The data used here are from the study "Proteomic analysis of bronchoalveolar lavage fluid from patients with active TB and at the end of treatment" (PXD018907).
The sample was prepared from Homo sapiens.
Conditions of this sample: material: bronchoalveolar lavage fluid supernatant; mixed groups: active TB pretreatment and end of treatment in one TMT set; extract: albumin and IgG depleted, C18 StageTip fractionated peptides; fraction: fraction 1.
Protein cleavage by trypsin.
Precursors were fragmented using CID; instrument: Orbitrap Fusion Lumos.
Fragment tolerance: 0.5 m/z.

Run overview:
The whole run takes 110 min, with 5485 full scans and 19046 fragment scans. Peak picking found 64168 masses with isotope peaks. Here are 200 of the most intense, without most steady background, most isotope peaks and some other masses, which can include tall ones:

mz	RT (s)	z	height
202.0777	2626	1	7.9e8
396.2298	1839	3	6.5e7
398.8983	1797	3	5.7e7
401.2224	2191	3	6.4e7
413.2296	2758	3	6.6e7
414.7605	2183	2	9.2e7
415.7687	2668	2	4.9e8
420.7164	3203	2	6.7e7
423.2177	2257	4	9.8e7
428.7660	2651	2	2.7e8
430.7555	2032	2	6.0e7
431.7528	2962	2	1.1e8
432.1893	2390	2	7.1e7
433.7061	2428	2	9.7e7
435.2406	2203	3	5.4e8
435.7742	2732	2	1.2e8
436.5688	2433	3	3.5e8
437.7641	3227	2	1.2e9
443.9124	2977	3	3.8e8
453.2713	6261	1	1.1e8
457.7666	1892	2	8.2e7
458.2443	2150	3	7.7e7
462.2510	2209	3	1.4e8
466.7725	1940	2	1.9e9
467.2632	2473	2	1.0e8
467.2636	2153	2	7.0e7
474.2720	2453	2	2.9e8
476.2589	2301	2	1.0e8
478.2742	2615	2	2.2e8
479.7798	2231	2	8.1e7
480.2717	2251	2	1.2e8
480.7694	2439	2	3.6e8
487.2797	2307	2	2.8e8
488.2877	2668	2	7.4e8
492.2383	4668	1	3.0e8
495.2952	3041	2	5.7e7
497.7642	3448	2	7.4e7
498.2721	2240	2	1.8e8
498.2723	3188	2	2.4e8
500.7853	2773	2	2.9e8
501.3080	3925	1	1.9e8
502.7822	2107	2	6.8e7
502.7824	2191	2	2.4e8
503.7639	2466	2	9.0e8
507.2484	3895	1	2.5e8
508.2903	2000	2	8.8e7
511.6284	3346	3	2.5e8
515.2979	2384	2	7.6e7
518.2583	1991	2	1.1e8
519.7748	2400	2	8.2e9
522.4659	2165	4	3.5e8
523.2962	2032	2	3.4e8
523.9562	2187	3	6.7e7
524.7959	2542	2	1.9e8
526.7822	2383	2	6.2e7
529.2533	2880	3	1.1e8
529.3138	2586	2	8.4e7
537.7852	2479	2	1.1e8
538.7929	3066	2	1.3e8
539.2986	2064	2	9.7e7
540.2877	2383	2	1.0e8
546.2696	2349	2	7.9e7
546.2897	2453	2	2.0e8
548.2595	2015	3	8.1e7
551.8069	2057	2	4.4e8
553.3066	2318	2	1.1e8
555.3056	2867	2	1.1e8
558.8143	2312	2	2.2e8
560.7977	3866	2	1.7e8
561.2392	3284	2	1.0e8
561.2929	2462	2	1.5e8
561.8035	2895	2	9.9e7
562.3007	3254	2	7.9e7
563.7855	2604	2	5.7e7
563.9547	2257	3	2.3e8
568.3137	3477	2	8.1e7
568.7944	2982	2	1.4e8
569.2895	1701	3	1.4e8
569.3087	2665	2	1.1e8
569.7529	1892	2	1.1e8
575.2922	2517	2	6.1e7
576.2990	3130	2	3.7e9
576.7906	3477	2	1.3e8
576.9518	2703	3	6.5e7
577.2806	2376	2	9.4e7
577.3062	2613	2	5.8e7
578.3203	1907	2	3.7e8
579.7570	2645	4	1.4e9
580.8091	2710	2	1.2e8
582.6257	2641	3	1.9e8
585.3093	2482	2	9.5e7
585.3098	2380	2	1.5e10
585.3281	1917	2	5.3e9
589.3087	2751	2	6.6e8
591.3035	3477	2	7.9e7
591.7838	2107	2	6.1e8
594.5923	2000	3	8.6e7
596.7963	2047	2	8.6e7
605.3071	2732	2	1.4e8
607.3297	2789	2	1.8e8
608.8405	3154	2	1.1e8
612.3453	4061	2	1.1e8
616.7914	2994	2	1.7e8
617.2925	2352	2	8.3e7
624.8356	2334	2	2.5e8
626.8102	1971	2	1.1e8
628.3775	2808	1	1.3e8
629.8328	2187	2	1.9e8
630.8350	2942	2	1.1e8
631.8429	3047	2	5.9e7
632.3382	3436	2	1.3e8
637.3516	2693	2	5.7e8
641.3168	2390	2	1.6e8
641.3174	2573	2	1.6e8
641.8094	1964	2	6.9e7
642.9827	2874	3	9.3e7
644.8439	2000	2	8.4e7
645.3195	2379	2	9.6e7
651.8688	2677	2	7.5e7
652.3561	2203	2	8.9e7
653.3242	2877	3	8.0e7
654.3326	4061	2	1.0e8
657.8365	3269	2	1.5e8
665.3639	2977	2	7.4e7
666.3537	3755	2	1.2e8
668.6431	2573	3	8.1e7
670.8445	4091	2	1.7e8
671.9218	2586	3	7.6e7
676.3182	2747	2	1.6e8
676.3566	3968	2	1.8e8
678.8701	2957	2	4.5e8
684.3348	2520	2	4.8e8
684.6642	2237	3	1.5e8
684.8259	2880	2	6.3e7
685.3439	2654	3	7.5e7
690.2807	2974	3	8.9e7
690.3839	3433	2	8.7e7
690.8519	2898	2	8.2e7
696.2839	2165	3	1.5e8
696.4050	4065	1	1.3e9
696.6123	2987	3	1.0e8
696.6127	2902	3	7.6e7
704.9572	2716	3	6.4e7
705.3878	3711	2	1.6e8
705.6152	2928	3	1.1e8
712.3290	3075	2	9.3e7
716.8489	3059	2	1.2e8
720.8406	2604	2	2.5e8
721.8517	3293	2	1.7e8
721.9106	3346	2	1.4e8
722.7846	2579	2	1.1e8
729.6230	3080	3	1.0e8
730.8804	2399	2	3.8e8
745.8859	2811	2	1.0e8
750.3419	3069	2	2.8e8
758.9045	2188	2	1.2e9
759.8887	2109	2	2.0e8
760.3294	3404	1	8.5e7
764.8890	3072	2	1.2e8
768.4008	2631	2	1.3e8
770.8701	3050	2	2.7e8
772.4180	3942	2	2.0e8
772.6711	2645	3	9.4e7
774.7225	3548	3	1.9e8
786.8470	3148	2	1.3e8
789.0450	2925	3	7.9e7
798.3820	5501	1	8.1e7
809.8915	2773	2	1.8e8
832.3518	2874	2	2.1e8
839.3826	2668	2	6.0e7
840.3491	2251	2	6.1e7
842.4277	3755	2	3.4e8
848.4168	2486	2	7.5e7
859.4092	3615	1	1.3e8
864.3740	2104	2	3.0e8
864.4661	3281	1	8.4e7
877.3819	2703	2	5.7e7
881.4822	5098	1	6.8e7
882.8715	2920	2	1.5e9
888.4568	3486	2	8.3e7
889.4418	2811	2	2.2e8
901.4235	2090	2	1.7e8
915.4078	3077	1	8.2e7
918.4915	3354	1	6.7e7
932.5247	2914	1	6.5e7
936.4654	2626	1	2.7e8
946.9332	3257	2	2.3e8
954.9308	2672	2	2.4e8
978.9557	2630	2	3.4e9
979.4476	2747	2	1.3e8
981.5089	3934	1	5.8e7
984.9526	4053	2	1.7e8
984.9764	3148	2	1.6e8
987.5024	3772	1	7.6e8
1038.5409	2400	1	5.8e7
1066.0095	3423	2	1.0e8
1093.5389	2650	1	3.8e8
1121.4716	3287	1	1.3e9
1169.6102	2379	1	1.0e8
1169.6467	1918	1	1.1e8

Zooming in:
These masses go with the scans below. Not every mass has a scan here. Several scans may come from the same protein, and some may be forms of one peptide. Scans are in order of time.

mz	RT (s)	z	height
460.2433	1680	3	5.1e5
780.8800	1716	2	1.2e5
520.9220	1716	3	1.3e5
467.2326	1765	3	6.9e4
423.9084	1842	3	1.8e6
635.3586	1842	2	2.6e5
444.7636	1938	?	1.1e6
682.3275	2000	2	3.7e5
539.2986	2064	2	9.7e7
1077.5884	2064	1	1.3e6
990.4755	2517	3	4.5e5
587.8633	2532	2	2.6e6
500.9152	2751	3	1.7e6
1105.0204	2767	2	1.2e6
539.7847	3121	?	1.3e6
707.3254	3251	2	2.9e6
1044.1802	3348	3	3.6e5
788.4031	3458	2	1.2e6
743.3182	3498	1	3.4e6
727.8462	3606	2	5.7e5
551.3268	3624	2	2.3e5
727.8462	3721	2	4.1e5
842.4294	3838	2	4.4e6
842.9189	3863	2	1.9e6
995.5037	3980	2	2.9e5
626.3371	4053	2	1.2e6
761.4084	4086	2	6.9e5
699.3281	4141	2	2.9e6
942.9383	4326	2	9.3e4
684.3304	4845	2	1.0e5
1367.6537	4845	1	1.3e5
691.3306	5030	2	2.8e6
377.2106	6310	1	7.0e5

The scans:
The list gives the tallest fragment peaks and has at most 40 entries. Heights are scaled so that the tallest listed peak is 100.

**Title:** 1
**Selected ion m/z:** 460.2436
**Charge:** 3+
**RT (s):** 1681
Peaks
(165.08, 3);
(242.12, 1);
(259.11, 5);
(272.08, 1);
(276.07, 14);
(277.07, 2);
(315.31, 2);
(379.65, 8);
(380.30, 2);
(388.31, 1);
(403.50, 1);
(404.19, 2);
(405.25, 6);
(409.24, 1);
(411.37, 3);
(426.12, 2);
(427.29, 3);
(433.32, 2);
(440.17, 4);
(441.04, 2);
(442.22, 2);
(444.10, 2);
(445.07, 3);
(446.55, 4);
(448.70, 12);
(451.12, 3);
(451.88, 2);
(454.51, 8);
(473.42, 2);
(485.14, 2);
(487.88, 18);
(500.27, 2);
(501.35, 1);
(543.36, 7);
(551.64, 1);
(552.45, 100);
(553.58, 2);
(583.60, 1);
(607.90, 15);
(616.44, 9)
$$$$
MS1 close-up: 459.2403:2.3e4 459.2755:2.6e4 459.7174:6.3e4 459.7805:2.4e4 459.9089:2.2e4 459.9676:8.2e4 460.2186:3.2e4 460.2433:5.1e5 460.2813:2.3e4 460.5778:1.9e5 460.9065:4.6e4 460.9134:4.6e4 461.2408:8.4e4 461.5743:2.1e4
Best hit: FQESEERPK[TMT6plex] (0.99)
Ion assignments:
- 473.42: y2
- 315.31: y3²⁺
- 487.88: y6²⁺
- 552.45: y7²⁺
- 616.44: y8²⁺
- 276.07: b2
- 405.25: b3
- 259.11: b2-NH3
- 454.51: prec-H2O³⁺

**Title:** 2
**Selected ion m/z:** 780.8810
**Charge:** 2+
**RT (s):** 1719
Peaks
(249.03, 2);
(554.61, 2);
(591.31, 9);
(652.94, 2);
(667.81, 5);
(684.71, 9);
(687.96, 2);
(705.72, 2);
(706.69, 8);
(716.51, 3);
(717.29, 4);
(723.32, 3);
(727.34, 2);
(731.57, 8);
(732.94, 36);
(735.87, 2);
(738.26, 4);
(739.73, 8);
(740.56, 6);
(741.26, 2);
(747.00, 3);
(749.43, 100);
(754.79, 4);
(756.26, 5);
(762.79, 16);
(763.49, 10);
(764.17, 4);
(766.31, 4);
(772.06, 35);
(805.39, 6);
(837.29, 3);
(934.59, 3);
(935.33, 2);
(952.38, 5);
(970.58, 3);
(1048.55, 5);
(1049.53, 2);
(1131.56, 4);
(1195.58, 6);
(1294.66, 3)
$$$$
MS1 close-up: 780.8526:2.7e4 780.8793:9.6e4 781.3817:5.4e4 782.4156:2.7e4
Best hit: EHVM[Oxidation]NEVDTNK[TMT6plex] (0.99)
Ion assignments:
- 591.31: y3
- 805.39: y5
- 934.59: y6
- 1048.55: y7
- 1195.58: y8
- 1294.66: y9
- 716.51: y10²⁺
- 756.26: b6
- 970.58: b8
- 249.03: b2-H2O
- 738.26: b6-H2O
- 837.29: b7-H2O
- 952.38: b8-H2O
- 772.06: prec-H2O²⁺
- 1049.53: y7 isotope

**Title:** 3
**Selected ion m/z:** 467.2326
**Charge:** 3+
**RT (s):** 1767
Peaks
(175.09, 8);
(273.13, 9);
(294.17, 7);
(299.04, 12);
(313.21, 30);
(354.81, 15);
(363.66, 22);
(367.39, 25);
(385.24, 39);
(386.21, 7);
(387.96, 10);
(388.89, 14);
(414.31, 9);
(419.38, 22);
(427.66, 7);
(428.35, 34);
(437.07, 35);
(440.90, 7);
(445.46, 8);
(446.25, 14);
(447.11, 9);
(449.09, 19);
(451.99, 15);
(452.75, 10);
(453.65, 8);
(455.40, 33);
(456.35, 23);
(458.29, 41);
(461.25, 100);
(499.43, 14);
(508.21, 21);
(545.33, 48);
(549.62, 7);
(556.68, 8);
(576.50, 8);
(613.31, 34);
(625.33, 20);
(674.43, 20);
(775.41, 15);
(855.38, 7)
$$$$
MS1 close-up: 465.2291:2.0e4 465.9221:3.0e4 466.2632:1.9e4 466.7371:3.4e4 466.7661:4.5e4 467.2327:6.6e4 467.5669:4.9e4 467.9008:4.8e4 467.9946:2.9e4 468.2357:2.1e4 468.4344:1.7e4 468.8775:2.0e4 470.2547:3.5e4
Best hit: [TMT6plex]-HEETEC[Carbamidomethyl]PLR (0.99)
Ion assignments:
- 175.09: y1
- 385.24: y3
- 545.33: y4
- 273.13: y4²⁺
- 674.43: y5
- 775.41: y6
- 625.33: b3
- 313.21: b3²⁺
- 363.66: b4²⁺
- 855.38: b5
- 428.35: b5²⁺
- 556.68: b7²⁺
- 613.31: b8²⁺
- 354.81: b4-H2O²⁺
- 419.38: b5-H2O²⁺
- 499.43: b6-H2O²⁺
- 367.39: b1 or y3-H2O
- 508.21: b6²⁺ or y8-H2O²⁺
- 461.25: prec-H2O³⁺
- 386.21: y3 isotope

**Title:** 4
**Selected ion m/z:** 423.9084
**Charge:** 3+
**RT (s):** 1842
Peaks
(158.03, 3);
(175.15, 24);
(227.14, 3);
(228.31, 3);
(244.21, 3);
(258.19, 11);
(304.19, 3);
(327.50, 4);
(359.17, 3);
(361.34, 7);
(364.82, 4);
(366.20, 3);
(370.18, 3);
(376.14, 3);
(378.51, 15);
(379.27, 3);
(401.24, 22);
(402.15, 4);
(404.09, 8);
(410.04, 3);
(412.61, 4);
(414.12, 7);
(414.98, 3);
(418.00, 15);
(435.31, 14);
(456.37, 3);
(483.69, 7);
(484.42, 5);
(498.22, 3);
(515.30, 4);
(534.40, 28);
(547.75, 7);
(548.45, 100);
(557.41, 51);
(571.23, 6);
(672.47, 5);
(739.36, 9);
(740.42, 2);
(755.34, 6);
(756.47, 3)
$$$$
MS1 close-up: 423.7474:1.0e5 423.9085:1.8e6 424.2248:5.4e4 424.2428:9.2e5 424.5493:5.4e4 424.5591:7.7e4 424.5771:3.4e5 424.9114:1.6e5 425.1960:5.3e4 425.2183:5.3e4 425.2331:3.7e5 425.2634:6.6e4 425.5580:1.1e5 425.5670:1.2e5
Best hit: [TMT6plex]-ERPSGIPER (0.99)
Ion assignments:
- 175.15: y1
- 304.19: y2
- 401.24: y3
- 571.23: y5
- 755.34: y7
- 456.37: y8²⁺
- 359.17: b1
- 515.30: b2
- 435.31: b6²⁺
- 548.45: b8²⁺
- 498.22: b2-NH3
- 739.36: b5-NH3
- 378.51: y7²⁺ or b5²⁺
- 418.00: prec-H2O³⁺
- 402.15: y3 isotope
- 740.42: b5-NH3 isotope

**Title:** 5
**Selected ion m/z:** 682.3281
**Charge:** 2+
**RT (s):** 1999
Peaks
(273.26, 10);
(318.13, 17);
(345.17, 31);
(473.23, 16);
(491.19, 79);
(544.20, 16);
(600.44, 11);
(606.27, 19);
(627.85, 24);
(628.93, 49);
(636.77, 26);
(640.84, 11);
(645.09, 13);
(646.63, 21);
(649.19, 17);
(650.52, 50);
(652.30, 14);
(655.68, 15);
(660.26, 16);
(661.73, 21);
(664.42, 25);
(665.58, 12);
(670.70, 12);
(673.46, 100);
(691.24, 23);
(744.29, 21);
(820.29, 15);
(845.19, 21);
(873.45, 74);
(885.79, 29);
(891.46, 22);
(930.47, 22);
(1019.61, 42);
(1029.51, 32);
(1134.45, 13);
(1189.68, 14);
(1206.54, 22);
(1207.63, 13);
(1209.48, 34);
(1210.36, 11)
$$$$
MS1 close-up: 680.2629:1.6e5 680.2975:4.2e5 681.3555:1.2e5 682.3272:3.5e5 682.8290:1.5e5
Best hit: [TMT6plex]-DQAEAEGVC[Carbamidomethyl]R (0.99)
Ion assignments:
- 491.19: y4
- 691.24: y6
- 820.29: y7
- 891.46: y8
- 1019.61: y9
- 345.17: b1
- 473.23: b2
- 544.20: b3
- 744.29: b5
- 873.45: b6
- 930.47: b7
- 1029.51: b8
- 1189.68: b9
- 318.13: y2-NH3

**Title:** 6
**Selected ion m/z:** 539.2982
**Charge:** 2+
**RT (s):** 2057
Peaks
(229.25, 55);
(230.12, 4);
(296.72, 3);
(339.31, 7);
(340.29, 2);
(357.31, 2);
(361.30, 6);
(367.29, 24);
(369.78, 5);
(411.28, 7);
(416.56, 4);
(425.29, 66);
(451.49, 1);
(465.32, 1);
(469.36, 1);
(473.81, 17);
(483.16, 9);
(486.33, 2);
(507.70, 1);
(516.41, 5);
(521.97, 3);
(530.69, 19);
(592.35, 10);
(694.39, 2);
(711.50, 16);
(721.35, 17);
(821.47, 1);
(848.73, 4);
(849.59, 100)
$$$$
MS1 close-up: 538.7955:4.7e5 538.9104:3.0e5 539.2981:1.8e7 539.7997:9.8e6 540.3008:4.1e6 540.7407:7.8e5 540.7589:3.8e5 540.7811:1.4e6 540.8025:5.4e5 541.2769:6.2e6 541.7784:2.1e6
Best hit: [TMT6plex]-HPQEQPL (0.99)
Ion assignments:
- 229.25: y2
- 357.31: y3
- 711.50: y6
- 367.29: b1
- 592.35: b3
- 721.35: b4
- 361.30: b4²⁺
- 849.59: b5
- 425.29: b5²⁺
- 473.81: b6²⁺
- 530.69: prec-H2O²⁺

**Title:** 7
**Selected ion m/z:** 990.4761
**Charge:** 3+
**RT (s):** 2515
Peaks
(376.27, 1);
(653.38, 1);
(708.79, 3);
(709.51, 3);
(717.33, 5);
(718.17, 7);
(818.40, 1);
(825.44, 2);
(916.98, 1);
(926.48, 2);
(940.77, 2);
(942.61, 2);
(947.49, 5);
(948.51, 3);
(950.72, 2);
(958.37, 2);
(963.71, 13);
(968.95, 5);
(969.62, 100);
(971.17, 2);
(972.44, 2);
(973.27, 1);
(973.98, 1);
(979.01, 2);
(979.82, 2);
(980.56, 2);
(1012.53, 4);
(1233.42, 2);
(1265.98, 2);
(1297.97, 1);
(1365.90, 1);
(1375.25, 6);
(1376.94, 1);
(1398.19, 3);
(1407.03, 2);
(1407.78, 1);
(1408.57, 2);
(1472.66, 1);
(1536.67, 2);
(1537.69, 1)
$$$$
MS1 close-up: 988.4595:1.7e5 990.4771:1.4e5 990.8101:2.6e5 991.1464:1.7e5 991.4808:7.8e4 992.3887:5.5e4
Best hit: [TMT6plex]-SEENEEPM[Oxidation]ETDQNAK[TMT6plex]EEEK[TMT6plex] (0.90)
Ion assignments:
- 717.33: y8²⁺
- 825.44: y10²⁺
- 963.71: y12²⁺
- 718.17: y14³⁺
- 947.49: b6
- 1536.67: b11
- 948.51: b6 isotope
- 1537.69: b11 isotope

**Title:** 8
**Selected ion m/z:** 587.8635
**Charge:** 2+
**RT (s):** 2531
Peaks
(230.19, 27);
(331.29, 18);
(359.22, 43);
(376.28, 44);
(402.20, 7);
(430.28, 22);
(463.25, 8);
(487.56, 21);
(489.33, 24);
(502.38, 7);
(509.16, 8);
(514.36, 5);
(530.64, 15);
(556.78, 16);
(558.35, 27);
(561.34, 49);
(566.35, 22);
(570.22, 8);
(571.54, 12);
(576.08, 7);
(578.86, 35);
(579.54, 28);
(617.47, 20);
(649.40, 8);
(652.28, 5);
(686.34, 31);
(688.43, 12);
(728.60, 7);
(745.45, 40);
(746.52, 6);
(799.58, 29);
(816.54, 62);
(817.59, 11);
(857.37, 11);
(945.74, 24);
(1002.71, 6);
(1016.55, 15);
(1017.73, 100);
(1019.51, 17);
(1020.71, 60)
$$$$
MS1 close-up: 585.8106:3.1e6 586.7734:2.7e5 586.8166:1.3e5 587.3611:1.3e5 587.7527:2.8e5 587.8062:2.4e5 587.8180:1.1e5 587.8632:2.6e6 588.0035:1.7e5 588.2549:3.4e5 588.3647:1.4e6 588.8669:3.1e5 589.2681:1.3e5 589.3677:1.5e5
Best hit: [TMT6plex]-EAGAQLK[TMT6plex] (0.99)
Ion assignments:
- 376.28: y1
- 489.33: y2
- 617.47: y3
- 688.43: y4
- 745.45: y5
- 816.54: y6
- 359.22: b1
- 430.28: b2
- 558.35: b4
- 686.34: b5
- 728.60: y5-NH3
- 331.29: a1
- 402.20: a2
- 799.58: b6 or y6-NH3
- 578.86: prec-H2O²⁺
- 746.52: y5 isotope
- 817.59: y6 isotope

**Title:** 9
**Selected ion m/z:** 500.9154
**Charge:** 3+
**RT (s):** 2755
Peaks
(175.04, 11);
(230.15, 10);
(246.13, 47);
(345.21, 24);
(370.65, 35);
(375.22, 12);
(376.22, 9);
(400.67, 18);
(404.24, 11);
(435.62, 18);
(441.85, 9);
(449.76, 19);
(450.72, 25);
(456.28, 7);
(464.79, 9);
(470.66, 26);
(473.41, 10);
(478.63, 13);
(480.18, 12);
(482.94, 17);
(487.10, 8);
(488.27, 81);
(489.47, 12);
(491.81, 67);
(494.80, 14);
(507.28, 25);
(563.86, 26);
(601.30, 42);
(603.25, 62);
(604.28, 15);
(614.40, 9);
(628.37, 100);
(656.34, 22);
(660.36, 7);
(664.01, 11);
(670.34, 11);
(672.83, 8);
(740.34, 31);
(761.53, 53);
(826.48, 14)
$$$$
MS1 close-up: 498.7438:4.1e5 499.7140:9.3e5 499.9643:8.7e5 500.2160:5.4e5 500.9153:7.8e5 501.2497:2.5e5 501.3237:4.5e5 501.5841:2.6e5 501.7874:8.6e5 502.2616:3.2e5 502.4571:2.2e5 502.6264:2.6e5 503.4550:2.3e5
Best hit: [TMT6plex]-EEIC[Carbamidomethyl]HDLEAR (0.99)
Ion assignments:
- 175.04: y1
- 246.13: y2
- 375.22: y3
- 603.25: y5
- 740.34: y6
- 370.65: y6²⁺
- 450.72: y7²⁺
- 601.30: b3
- 449.76: b5²⁺
- 563.86: b7²⁺
- 628.37: b8²⁺
- 664.01: b9²⁺
- 441.85: y7-H2O²⁺
- 488.27: y4 or b2
- 507.28: y8²⁺ or b6²⁺
- 604.28: y5 isotope

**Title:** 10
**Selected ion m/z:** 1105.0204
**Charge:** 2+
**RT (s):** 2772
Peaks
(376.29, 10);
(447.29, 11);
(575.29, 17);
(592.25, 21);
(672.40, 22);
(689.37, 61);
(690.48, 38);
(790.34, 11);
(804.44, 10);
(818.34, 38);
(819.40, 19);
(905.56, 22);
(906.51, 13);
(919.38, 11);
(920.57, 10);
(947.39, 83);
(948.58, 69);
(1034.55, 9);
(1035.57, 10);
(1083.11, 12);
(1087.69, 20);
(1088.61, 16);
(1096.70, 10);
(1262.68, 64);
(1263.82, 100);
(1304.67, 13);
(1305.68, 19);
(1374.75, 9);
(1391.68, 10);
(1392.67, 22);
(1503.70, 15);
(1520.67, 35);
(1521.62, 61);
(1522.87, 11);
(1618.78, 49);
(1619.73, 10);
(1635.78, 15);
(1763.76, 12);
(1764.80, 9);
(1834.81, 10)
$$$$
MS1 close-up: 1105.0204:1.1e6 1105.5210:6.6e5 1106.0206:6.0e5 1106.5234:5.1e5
Best hit: [TMT6plex]-SEENEEPMETDQNAK[TMT6plex] (0.99)
Ion assignments:
- 376.29: y1
- 447.29: y2
- 804.44: y5
- 905.56: y6
- 1034.55: y7
- 1262.68: y9
- 1391.68: y10
- 1520.67: y11
- 1763.76: y13
- 575.29: b3
- 818.34: b5
- 947.39: b6
- 1304.67: b9
- 1374.75: y10-NH3
- 790.34: a5
- 919.38: a6
- 672.40: y4-NH3 or b4-NH3
- 689.37: y4 or b4
- 1503.70: y11-NH3 or b11-NH3
- 819.40: b5 isotope
- 906.51: y6 isotope
- 1764.80: y13 isotope

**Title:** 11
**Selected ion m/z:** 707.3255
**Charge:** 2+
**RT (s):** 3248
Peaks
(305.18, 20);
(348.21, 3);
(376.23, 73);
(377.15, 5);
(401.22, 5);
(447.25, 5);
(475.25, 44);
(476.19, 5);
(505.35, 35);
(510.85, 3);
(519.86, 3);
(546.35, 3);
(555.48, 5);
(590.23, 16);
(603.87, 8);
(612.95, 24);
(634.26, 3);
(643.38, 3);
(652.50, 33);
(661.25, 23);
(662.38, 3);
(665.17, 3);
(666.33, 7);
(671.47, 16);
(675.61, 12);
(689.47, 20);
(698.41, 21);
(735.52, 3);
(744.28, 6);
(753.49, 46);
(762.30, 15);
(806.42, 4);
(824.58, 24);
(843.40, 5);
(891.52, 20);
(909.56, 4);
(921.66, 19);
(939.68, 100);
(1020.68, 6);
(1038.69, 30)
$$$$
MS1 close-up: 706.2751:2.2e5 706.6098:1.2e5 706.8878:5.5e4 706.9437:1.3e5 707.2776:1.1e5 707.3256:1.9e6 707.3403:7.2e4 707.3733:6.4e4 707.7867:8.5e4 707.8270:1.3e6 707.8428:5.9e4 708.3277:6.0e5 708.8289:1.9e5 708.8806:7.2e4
Best hit: [Acetyl]-M[Oxidation]DAVDATM[Oxidation]EK[TMT6plex] (0.99)
Ion assignments:
- 505.35: y2
- 652.50: y3
- 753.49: y4
- 824.58: y5
- 939.68: y6
- 1038.69: y7
- 519.86: y7²⁺
- 555.48: y8²⁺
- 612.95: y9²⁺
- 305.18: b2
- 475.25: b4
- 590.23: b5
- 661.25: b6
- 762.30: b7
- 909.56: b8
- 735.52: y4-H2O
- 806.42: y5-H2O
- 921.66: y6-H2O
- 643.38: b6-H2O
- 744.28: b7-H2O
- 891.52: b8-H2O
- 348.21: a3
- 447.25: a4
- 376.23: b3 or y1
- 698.41: prec-H2O²⁺
- 476.19: b4 isotope
- 662.38: b6 isotope

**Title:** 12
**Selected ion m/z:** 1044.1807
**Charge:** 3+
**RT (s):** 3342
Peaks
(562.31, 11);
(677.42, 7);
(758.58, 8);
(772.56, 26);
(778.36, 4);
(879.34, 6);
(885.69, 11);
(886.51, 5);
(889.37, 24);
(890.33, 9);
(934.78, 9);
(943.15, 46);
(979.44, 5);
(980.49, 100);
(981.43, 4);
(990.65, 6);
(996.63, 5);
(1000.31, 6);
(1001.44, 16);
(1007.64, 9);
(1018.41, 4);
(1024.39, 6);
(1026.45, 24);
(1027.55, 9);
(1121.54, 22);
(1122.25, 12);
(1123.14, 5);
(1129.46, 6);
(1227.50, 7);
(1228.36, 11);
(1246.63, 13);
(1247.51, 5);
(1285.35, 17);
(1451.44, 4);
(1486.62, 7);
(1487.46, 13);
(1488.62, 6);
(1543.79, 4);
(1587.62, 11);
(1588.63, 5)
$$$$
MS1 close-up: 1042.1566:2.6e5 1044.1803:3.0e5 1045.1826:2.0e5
Best hit: [TMT6plex]-NEGNLENEGK[TMT6plex]PEDEVEPDDEGK[TMT6plex] (0.99)
Ion assignments:
- 562.31: y3
- 677.42: y4
- 889.37: y6
- 1018.41: y7
- 1246.63: y9
- 1587.62: y12
- 1129.46: b8
- 1543.79: b10
- 772.56: b10²⁺
- 885.69: b12²⁺
- 943.15: b13²⁺
- 1007.64: b14²⁺
- 1121.54: b16²⁺
- 1227.50: b18²⁺
- 1285.35: b19²⁺
- 1001.44: y14²⁺ or y7-NH3
- 890.33: y6 isotope
- 1247.51: y9 isotope
- 1588.63: y12 isotope

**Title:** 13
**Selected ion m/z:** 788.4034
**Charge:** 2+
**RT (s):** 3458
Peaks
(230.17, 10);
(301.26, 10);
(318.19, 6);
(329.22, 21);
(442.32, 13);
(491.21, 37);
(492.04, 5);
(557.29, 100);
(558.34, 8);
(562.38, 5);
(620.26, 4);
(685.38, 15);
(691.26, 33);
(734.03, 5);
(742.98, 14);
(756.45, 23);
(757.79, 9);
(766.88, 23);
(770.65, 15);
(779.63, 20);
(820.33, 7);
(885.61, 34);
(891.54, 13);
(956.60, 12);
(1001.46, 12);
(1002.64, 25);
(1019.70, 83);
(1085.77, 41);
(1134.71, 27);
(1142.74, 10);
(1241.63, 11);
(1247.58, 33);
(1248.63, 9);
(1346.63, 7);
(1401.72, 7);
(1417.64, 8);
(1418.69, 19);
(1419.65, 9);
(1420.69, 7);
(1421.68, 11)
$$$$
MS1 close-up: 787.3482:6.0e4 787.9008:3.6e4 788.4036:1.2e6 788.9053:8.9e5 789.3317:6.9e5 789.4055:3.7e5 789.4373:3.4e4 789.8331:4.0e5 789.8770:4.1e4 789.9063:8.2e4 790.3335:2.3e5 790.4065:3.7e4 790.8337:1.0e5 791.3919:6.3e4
Relative to scan 5, this peptide measures about 212.15 Da heavier. The peaks in common include scan 5's y4, y6, y7, y8 and y9. Moved by the same mass: scan 5's b1 to 557.29 (b3 here), b2 to 685.38 (b4 here), b3 to 756.45 (b5 here), b5 to 956.60 (b7 here), b6 to 1085.77 (b8 here).
Best hit: [TMT6plex]-VLDQAEAEGVC[Carbamidomethyl]R (0.99)
Ion assignments:
- 491.21: y4
- 620.26: y5
- 691.26: y6
- 820.33: y7
- 891.54: y8
- 1019.70: y9
- 1134.71: y10
- 1247.58: y11
- 329.22: b1
- 442.32: b2
- 557.29: b3
- 685.38: b4
- 756.45: b5
- 885.61: b6
- 956.60: b7
- 1085.77: b8
- 1142.74: b9
- 1241.63: b10
- 1401.72: b11
- 318.19: y2-NH3
- 1001.46: y9-H2O
- 301.26: a1
- 779.63: prec-H2O²⁺
- 492.04: y4 isotope
- 558.34: b3 isotope
- 1248.63: y11 isotope

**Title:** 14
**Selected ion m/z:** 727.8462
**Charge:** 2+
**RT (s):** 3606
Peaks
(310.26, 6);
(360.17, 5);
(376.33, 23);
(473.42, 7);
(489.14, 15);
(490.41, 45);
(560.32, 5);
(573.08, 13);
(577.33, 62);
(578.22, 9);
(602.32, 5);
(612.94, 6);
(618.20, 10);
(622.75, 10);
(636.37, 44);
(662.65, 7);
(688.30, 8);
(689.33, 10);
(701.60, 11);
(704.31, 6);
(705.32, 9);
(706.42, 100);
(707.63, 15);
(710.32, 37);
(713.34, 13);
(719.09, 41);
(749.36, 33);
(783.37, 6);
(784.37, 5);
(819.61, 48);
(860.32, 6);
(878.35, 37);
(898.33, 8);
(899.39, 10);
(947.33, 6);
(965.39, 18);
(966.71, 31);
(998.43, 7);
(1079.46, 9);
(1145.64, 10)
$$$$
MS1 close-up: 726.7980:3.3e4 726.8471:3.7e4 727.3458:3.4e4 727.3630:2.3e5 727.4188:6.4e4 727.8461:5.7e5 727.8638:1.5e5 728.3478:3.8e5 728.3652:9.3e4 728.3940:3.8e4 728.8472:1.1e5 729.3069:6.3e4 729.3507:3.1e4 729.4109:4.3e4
Best hit: DDEEFIESNK[TMT6plex] (0.99)
Ion assignments:
- 376.33: y1
- 490.41: y2
- 577.33: y3
- 706.42: y4
- 819.61: y5
- 966.71: y6
- 612.94: y8²⁺
- 360.17: b3
- 489.14: b4
- 636.37: b5
- 749.36: b6
- 878.35: b7
- 965.39: b8
- 1079.46: b9
- 473.42: y2-NH3
- 560.32: y3-NH3
- 689.33: y4-NH3
- 618.20: b5-H2O
- 860.32: b7-H2O
- 947.33: b8-H2O
- 719.09: prec-H2O²⁺
- 578.22: y3 isotope

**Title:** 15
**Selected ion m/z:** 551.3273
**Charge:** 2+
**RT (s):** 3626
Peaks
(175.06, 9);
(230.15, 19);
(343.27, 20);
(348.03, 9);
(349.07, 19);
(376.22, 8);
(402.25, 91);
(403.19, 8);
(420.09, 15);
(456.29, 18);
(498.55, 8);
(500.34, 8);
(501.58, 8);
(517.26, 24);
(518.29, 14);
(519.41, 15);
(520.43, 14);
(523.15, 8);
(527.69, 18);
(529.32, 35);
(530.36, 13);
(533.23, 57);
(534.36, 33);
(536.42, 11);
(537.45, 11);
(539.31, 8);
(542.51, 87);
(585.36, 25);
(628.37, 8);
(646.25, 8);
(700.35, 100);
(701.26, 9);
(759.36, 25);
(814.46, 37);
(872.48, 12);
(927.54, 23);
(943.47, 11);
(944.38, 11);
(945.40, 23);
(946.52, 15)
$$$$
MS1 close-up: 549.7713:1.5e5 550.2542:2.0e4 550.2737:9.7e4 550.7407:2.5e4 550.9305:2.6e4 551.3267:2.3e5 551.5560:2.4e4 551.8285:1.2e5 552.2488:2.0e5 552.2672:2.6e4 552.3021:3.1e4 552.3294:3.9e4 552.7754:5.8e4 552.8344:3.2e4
Best hit: [TMT6plex]-LLEDNIR (0.99)
Ion assignments:
- 175.06: y1
- 402.25: y3
- 517.26: y4
- 646.25: y5
- 759.36: y6
- 343.27: b1
- 456.29: b2
- 585.36: b3
- 700.35: b4
- 814.46: b5
- 927.54: b6
- 500.34: y4-NH3
- 628.37: y5-H2O
- 542.51: prec-H2O²⁺
- 403.19: y3 isotope
- 701.26: b4 isotope

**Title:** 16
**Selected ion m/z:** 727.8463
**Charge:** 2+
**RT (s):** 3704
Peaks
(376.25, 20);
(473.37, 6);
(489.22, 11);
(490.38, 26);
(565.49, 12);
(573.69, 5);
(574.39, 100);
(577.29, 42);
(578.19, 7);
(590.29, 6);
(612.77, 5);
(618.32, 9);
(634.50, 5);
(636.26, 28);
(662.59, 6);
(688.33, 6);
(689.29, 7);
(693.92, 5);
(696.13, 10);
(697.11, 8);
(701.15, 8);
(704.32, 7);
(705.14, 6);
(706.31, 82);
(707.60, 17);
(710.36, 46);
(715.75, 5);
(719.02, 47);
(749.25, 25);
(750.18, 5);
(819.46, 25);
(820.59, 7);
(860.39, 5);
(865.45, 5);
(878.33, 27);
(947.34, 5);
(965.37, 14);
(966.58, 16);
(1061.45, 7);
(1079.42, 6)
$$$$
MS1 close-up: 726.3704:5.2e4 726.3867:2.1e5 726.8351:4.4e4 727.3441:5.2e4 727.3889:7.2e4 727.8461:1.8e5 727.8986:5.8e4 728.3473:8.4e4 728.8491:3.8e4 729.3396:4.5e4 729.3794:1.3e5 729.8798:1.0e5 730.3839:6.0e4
Same precursor as scan 14, but 2 min later. The peaks in common include that scan's b9, y1, y2, y3, y4, y5, y6 and y8²⁺.
Best hit: DDEEFIESNK[TMT6plex] (0.99)
Ion assignments:
- 376.25: y1
- 490.38: y2
- 577.29: y3
- 706.31: y4
- 819.46: y5
- 966.58: y6
- 612.77: y8²⁺
- 489.22: b4
- 636.26: b5
- 749.25: b6
- 878.33: b7
- 965.37: b8
- 1079.42: b9
- 473.37: y2-NH3
- 688.33: y4-H2O
- 689.29: y4-NH3
- 618.32: b5-H2O
- 860.39: b7-H2O
- 947.34: b8-H2O
- 1061.45: b9-H2O
- 719.02: prec-H2O²⁺
- 578.19: y3 isotope
- 750.18: b6 isotope
- 820.59: y5 isotope

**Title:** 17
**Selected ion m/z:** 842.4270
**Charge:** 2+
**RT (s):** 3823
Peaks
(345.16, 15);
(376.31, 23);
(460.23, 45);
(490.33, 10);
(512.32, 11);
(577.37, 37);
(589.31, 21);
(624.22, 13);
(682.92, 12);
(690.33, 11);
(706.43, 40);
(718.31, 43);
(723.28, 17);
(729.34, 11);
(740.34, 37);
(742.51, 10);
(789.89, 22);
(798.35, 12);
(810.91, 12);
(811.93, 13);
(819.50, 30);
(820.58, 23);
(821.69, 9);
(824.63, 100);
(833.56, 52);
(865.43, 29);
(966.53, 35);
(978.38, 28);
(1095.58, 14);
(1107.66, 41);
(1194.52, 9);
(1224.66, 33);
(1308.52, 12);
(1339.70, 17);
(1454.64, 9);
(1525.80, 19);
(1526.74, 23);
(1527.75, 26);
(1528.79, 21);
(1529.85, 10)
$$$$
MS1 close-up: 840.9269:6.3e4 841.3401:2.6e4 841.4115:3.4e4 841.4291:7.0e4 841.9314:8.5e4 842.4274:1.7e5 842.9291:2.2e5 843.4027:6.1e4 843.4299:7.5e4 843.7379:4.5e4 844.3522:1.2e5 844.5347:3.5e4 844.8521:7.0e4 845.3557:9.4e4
Compared with scan 16, this peptide measures about 229.16 Da heavier. The peaks in common include that scan's y1, y2, y3, y4, y5 and y6. Moved by the same mass: that scan's b4 to 718.31, b5 to 865.43, b6 to 978.38, b7 to 1107.66, b8 to 1194.52.
Best hit: [TMT6plex]-DDEEFIESNK[TMT6plex] (0.99)
Ion assignments:
- 376.31: y1
- 490.33: y2
- 577.37: y3
- 706.43: y4
- 819.50: y5
- 966.53: y6
- 1095.58: y7
- 1224.66: y8
- 1339.70: y9
- 345.16: b1
- 460.23: b2
- 589.31: b3
- 718.31: b4
- 865.43: b5
- 978.38: b6
- 1107.66: b7
- 1194.52: b8
- 1308.52: b9
- 690.33: a4
- 833.56: prec-H2O²⁺

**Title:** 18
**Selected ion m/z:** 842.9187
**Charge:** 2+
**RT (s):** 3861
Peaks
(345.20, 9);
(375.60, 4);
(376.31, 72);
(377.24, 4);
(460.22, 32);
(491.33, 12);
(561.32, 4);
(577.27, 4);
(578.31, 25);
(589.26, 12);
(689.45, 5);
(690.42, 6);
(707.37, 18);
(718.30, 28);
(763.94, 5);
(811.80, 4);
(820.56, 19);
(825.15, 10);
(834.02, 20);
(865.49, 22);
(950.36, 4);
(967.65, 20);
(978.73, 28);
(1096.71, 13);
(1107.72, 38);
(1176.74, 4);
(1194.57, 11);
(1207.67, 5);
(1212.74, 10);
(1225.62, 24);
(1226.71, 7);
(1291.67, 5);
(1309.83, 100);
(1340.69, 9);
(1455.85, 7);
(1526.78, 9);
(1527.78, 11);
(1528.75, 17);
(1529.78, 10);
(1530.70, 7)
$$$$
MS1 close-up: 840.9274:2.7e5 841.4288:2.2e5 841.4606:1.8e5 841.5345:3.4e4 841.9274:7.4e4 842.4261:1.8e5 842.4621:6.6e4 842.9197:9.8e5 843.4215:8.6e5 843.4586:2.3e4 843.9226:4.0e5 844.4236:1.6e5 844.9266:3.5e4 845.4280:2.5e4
Compared with scan 17, this peptide measures about 0.98 Da heavier. Shared peaks include scan 17's b1, b2, b3, b4, b5, b7, b8 and y1.
Best hit: [TMT6plex]-DDEEFIESN[Deamidated]K[TMT6plex] (0.99)
Ion assignments:
- 376.31: y1
- 491.33: y2
- 578.31: y3
- 707.37: y4
- 820.56: y5
- 967.65: y6
- 1096.71: y7
- 1225.62: y8
- 1340.69: y9
- 345.20: b1
- 460.22: b2
- 589.26: b3
- 718.30: b4
- 865.49: b5
- 1107.72: b7
- 1194.57: b8
- 689.45: y4-H2O
- 1207.67: y8-H2O
- 1176.74: b8-H2O
- 1291.67: b9-H2O
- 834.02: prec-H2O²⁺
- 377.24: y1 isotope
- 1226.71: y8 isotope

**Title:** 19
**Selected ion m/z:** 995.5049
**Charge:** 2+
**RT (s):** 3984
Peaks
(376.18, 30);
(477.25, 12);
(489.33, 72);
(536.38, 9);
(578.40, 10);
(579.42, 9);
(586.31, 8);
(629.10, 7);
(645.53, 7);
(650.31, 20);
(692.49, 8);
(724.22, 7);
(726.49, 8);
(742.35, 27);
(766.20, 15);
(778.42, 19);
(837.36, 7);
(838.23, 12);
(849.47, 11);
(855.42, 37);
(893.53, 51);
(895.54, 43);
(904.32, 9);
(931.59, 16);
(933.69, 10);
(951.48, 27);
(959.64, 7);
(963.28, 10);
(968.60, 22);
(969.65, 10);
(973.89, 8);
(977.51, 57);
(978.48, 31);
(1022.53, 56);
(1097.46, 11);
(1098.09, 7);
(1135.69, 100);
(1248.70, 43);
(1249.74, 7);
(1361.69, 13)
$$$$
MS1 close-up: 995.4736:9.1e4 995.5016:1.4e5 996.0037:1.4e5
Best hit: LEEEQIILEDQNC[Carbamidomethyl]K[TMT6plex] (0.99)
Ion assignments:
- 376.18: y1
- 536.38: y2
- 650.31: y3
- 778.42: y4
- 893.53: y5
- 1022.53: y6
- 1135.69: y7
- 1248.70: y8
- 1361.69: y9
- 629.10: b5
- 742.35: b6
- 855.42: b7
- 968.60: b8
- 1097.46: b9
- 724.22: b6-H2O
- 837.36: b7-H2O
- 951.48: b8-NH3
- 969.65: b8 isotope
- 1249.74: y8 isotope

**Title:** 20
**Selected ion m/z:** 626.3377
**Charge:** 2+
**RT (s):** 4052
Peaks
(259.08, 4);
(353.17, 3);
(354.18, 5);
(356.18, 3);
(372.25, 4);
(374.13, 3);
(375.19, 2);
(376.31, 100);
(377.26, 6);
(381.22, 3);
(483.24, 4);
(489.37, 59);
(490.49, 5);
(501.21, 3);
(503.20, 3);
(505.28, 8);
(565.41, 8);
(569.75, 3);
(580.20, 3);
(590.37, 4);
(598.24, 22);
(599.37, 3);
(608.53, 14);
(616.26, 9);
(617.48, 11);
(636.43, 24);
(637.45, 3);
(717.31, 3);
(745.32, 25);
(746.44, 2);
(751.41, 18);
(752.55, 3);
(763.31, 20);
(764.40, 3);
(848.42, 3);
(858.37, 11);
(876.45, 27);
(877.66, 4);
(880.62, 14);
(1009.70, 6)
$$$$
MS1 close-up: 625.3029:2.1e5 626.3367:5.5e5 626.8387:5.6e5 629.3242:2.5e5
Best hit: ELEEDFIK[TMT6plex] (0.99)
Ion assignments:
- 376.31: y1
- 489.37: y2
- 636.43: y3
- 751.41: y4
- 880.62: y5
- 1009.70: y6
- 505.28: y6²⁺
- 372.25: b3
- 501.21: b4
- 616.26: b5
- 763.31: b6
- 876.45: b7
- 354.18: b3-H2O
- 483.24: b4-H2O
- 598.24: b5-H2O
- 745.32: b6-H2O
- 858.37: b7-H2O
- 848.42: a7
- 617.48: prec-H2O²⁺
- 377.26: y1 isotope
- 490.49: y2 isotope
- 599.37: b5-H2O isotope
- 637.45: y3 isotope
- 746.44: b6-H2O isotope
- 752.55: y4 isotope
- 764.40: b6 isotope

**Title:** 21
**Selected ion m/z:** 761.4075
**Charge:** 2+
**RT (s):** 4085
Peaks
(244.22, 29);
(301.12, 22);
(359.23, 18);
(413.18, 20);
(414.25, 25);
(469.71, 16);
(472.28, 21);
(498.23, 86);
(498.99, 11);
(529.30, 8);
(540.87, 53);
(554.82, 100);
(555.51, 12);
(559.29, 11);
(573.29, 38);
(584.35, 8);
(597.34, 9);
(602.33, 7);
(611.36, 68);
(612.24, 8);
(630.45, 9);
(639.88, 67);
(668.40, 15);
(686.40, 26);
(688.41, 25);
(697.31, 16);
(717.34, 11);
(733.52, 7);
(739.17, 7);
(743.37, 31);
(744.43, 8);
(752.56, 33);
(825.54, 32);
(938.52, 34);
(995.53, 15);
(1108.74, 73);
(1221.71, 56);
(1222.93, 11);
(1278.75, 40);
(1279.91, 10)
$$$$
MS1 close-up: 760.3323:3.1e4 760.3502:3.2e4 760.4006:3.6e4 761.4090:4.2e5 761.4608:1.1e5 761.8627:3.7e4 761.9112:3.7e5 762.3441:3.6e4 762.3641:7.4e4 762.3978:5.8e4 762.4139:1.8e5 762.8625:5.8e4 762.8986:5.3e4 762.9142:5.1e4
Best hit: [TMT6plex]-AEEEHLGILGPQ (0.99)
Ion assignments:
- 244.22: y2
- 414.25: y4
- 584.35: y6
- 559.29: b3
- 688.41: b4
- 825.54: b5
- 938.52: b6
- 469.71: b6²⁺
- 995.53: b7
- 498.23: b7²⁺
- 1108.74: b8
- 554.82: b8²⁺
- 1278.75: b10
- 639.88: b10²⁺
- 301.12: y3 or b1
- 611.36: y11²⁺ or b9²⁺
- 1221.71: y11 or b9
- 752.56: prec-H2O²⁺
- 1279.91: b10 isotope

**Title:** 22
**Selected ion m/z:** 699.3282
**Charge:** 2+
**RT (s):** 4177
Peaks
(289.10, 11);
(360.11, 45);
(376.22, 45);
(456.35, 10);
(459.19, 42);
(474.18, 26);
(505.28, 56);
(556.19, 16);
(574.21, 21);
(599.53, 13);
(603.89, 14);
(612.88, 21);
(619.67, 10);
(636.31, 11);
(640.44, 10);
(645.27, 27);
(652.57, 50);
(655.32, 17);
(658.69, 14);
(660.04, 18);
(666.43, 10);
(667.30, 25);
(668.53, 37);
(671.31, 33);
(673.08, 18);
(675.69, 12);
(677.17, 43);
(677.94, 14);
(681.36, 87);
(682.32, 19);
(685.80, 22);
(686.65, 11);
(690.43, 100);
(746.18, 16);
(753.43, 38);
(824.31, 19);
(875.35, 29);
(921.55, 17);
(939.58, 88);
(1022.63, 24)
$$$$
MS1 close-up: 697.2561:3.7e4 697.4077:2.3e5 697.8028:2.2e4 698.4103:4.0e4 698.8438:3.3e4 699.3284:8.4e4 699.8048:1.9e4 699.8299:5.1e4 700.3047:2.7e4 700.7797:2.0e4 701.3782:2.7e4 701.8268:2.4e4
Against scan 11, this peptide measures about 15.99 Da lighter. The peaks in common include that scan's y2, y4, y5, y6 and y9²⁺. Moved by the same mass: that scan's b2 to 289.10, b4 to 459.19, b5 to 574.21, b6 to 645.27, b7 to 746.18.
Best hit: [Acetyl]-MDAVDATM[Oxidation]EK[TMT6plex] (0.99)
Ion assignments:
- 376.22: y1
- 505.28: y2
- 753.43: y4
- 824.31: y5
- 939.58: y6
- 612.88: y9²⁺
- 289.10: b2
- 360.11: b3
- 459.19: b4
- 574.21: b5
- 645.27: b6
- 746.18: b7
- 556.19: b5-H2O
- 875.35: b8-H2O
- 690.43: prec-H2O²⁺

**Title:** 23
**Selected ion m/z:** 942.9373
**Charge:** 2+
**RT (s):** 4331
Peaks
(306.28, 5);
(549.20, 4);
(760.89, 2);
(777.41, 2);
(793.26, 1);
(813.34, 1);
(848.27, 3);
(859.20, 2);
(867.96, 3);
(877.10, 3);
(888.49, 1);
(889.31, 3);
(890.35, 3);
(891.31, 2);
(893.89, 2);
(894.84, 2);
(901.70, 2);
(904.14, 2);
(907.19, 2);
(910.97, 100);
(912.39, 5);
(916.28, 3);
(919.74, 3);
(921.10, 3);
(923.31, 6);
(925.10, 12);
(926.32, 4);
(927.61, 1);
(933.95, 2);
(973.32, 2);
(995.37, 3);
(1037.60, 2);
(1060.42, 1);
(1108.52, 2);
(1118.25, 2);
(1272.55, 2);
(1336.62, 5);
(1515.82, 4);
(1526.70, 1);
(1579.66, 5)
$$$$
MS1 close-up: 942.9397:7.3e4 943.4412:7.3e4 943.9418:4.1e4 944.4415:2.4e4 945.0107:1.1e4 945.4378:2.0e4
Best hit: [TMT6plex]-EAAM[Oxidation]ELFSPDQDMR (0.90)
Ion assignments:
- 306.28: y2
- 549.20: y4
- 848.27: y7
- 995.37: y8
- 1108.52: y9
- 1037.60: b7
- 1336.62: b10
- 1579.66: b12
- 933.95: prec-H2O²⁺

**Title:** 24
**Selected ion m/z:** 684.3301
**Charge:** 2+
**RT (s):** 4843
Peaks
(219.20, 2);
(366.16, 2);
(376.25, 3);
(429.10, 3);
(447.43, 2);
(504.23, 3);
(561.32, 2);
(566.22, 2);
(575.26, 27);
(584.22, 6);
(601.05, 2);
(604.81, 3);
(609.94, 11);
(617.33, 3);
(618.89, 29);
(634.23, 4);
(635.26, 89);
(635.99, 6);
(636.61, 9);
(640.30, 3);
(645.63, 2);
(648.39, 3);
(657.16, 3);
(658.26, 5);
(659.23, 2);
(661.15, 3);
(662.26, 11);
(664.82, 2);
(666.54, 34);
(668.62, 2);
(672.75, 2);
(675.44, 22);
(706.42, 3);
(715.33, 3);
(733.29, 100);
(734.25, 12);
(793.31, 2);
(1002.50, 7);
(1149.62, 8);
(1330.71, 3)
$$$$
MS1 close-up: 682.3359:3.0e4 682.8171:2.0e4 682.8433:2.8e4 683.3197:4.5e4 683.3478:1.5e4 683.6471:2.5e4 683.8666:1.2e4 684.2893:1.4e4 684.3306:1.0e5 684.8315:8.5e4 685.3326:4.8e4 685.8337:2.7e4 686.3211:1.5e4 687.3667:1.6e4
Best hit: [TMT6plex]-ESESAPGDFSL (0.99)
Ion assignments:
- 219.20: y2
- 366.16: y3
- 635.26: y6
- 706.42: y7
- 793.31: y8
- 575.26: b3
- 662.26: b4
- 733.29: b5
- 1002.50: b8
- 1149.62: b9
- 617.33: y6-H2O
- 715.33: b5-H2O
- 634.23: a4
- 675.44: prec-H2O²⁺
- 734.25: b5 isotope

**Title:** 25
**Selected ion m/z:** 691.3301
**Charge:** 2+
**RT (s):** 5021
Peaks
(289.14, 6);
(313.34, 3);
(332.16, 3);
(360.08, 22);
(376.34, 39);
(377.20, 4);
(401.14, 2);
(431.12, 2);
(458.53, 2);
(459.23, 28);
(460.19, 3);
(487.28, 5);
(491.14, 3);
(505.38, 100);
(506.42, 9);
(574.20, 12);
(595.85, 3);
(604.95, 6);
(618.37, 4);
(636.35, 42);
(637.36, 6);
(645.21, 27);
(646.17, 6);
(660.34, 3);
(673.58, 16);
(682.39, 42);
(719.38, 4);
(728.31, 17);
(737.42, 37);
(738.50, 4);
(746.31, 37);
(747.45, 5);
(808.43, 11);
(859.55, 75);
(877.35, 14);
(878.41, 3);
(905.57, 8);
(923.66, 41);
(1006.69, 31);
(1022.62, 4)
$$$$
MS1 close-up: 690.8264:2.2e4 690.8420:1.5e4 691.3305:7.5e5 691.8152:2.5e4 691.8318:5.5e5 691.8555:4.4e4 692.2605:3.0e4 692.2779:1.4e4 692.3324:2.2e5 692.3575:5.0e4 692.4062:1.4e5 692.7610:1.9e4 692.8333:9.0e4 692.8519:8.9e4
Against scan 22, this peptide measures about 16.00 Da lighter. Shared peaks include scan 22's b2, b3, b4, b5, b6, b7, y1 and y2. Moved by the same mass, divided by the ion's charge: scan 22's y4 to 737.42, y5 to 808.43, y6 to 923.66, y9²⁺ to 604.95.
Best hit: [Acetyl]-MDAVDATMEK[TMT6plex] (0.99)
Ion assignments:
- 376.34: y1
- 505.38: y2
- 636.35: y3
- 737.42: y4
- 808.43: y5
- 923.66: y6
- 1022.62: y7
- 604.95: y9²⁺
- 289.14: b2
- 360.08: b3
- 459.23: b4
- 574.20: b5
- 645.21: b6
- 746.31: b7
- 877.35: b8
- 487.28: y2-H2O
- 618.37: y3-H2O
- 719.38: y4-H2O
- 595.85: y9-H2O²⁺
- 728.31: b7-H2O
- 332.16: a3
- 431.12: a4
- 682.39: prec-H2O²⁺
- 377.20: y1 isotope
- 460.19: b4 isotope
- 506.42: y2 isotope
- 637.36: y3 isotope
- 646.17: b6 isotope
- 738.50: y4 isotope
- 747.45: b7 isotope
- 878.41: b8 isotope

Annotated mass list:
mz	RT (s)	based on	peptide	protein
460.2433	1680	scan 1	FQESEERPK[TMT6plex]	HSPA4
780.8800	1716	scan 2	EHVM[Oxidation]NEVDTNK[TMT6plex]	NUCB2
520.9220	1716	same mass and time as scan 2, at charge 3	EHVM[Oxidation]NEVDTNK[TMT6plex]	NUCB2
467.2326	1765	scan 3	[TMT6plex]-HEETEC[Carbamidomethyl]PLR	TRAFD1
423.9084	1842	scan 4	[TMT6plex]-ERPSGIPER	IGLV3-16 (or a close relative)
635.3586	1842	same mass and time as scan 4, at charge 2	[TMT6plex]-ERPSGIPER	IGLV3-16 (or a close relative)
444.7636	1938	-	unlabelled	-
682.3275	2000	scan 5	[TMT6plex]-DQAEAEGVC[Carbamidomethyl]R	CAPS
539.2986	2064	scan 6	[TMT6plex]-HPQEQPL	PRR4
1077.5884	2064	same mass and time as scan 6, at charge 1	[TMT6plex]-HPQEQPL	PRR4
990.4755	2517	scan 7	[TMT6plex]-SEENEEPM[Oxidation]ETDQNAK[TMT6plex]EEEK[TMT6plex]	HSPA4
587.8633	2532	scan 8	[TMT6plex]-EAGAQLK[TMT6plex]	SCGB1A1
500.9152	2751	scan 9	[TMT6plex]-EEIC[Carbamidomethyl]HDLEAR	MYH9
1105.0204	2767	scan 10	[TMT6plex]-SEENEEPMETDQNAK[TMT6plex]	HSPA4
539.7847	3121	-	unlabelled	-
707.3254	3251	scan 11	[Acetyl]-M[Oxidation]DAVDATM[Oxidation]EK[TMT6plex]	CAPS
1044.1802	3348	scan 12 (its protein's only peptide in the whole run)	[TMT6plex]-NEGNLENEGK[TMT6plex]PEDEVEPDDEGK[TMT6plex]	TCEAL3 (or a close relative) (rests on one peptide)
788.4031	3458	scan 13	[TMT6plex]-VLDQAEAEGVC[Carbamidomethyl]R	CAPS
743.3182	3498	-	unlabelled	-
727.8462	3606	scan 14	DDEEFIESNK[TMT6plex]	CP
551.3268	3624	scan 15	[TMT6plex]-LLEDNIR	CP
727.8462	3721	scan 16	DDEEFIESNK[TMT6plex]	CP
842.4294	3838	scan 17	[TMT6plex]-DDEEFIESNK[TMT6plex]	CP
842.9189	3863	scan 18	[TMT6plex]-DDEEFIESN[Deamidated]K[TMT6plex]	CP
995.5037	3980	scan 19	LEEEQIILEDQNC[Carbamidomethyl]K[TMT6plex]	MYH9
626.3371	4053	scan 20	ELEEDFIK[TMT6plex]	COTL1
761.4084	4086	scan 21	[TMT6plex]-AEEEHLGILGPQ	CP
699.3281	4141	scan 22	[Acetyl]-MDAVDATM[Oxidation]EK[TMT6plex]	CAPS
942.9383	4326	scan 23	[TMT6plex]-EAAM[Oxidation]ELFSPDQDMR	SCGB1A1
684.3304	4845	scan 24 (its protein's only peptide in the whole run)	[TMT6plex]-ESESAPGDFSL	GRB2 (rests on one peptide)
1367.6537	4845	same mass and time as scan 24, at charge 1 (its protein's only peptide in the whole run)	[TMT6plex]-ESESAPGDFSL	GRB2 (rests on one peptide)
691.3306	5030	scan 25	[Acetyl]-MDAVDATMEK[TMT6plex]	CAPS
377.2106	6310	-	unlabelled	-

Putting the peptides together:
- Scans 1, 7 and 10: 3 peptides of Heat shock 70 kDa protein 4 (HSPA4, P34932). These scans cover residues 503-521 and 689-697 of its 840 residues.
- Scans 5, 11, 13, 22 and 25: 3 peptides of Calcyphosin (CAPS, Q13938). These scans cover residues 87-96 and 142-153 of its 275 residues.
- Scans 8 and 23: 2 peptides of Uteroglobin (SCGB1A1, P11684). These scans cover residues 43-63 of its 91 residues.
- Scans 9 and 19: 2 peptides of Myosin-9 (MYH9, P35579). These scans cover residues 914-923 and 976-989 of its 1960 residues.
- Scans 14, 15, 16, 17, 18 and 21: 3 peptides of Ceruloplasmin (CP, P00450). These scans cover residues 592-598, 800-811 and 948-957 of its 1065 residues.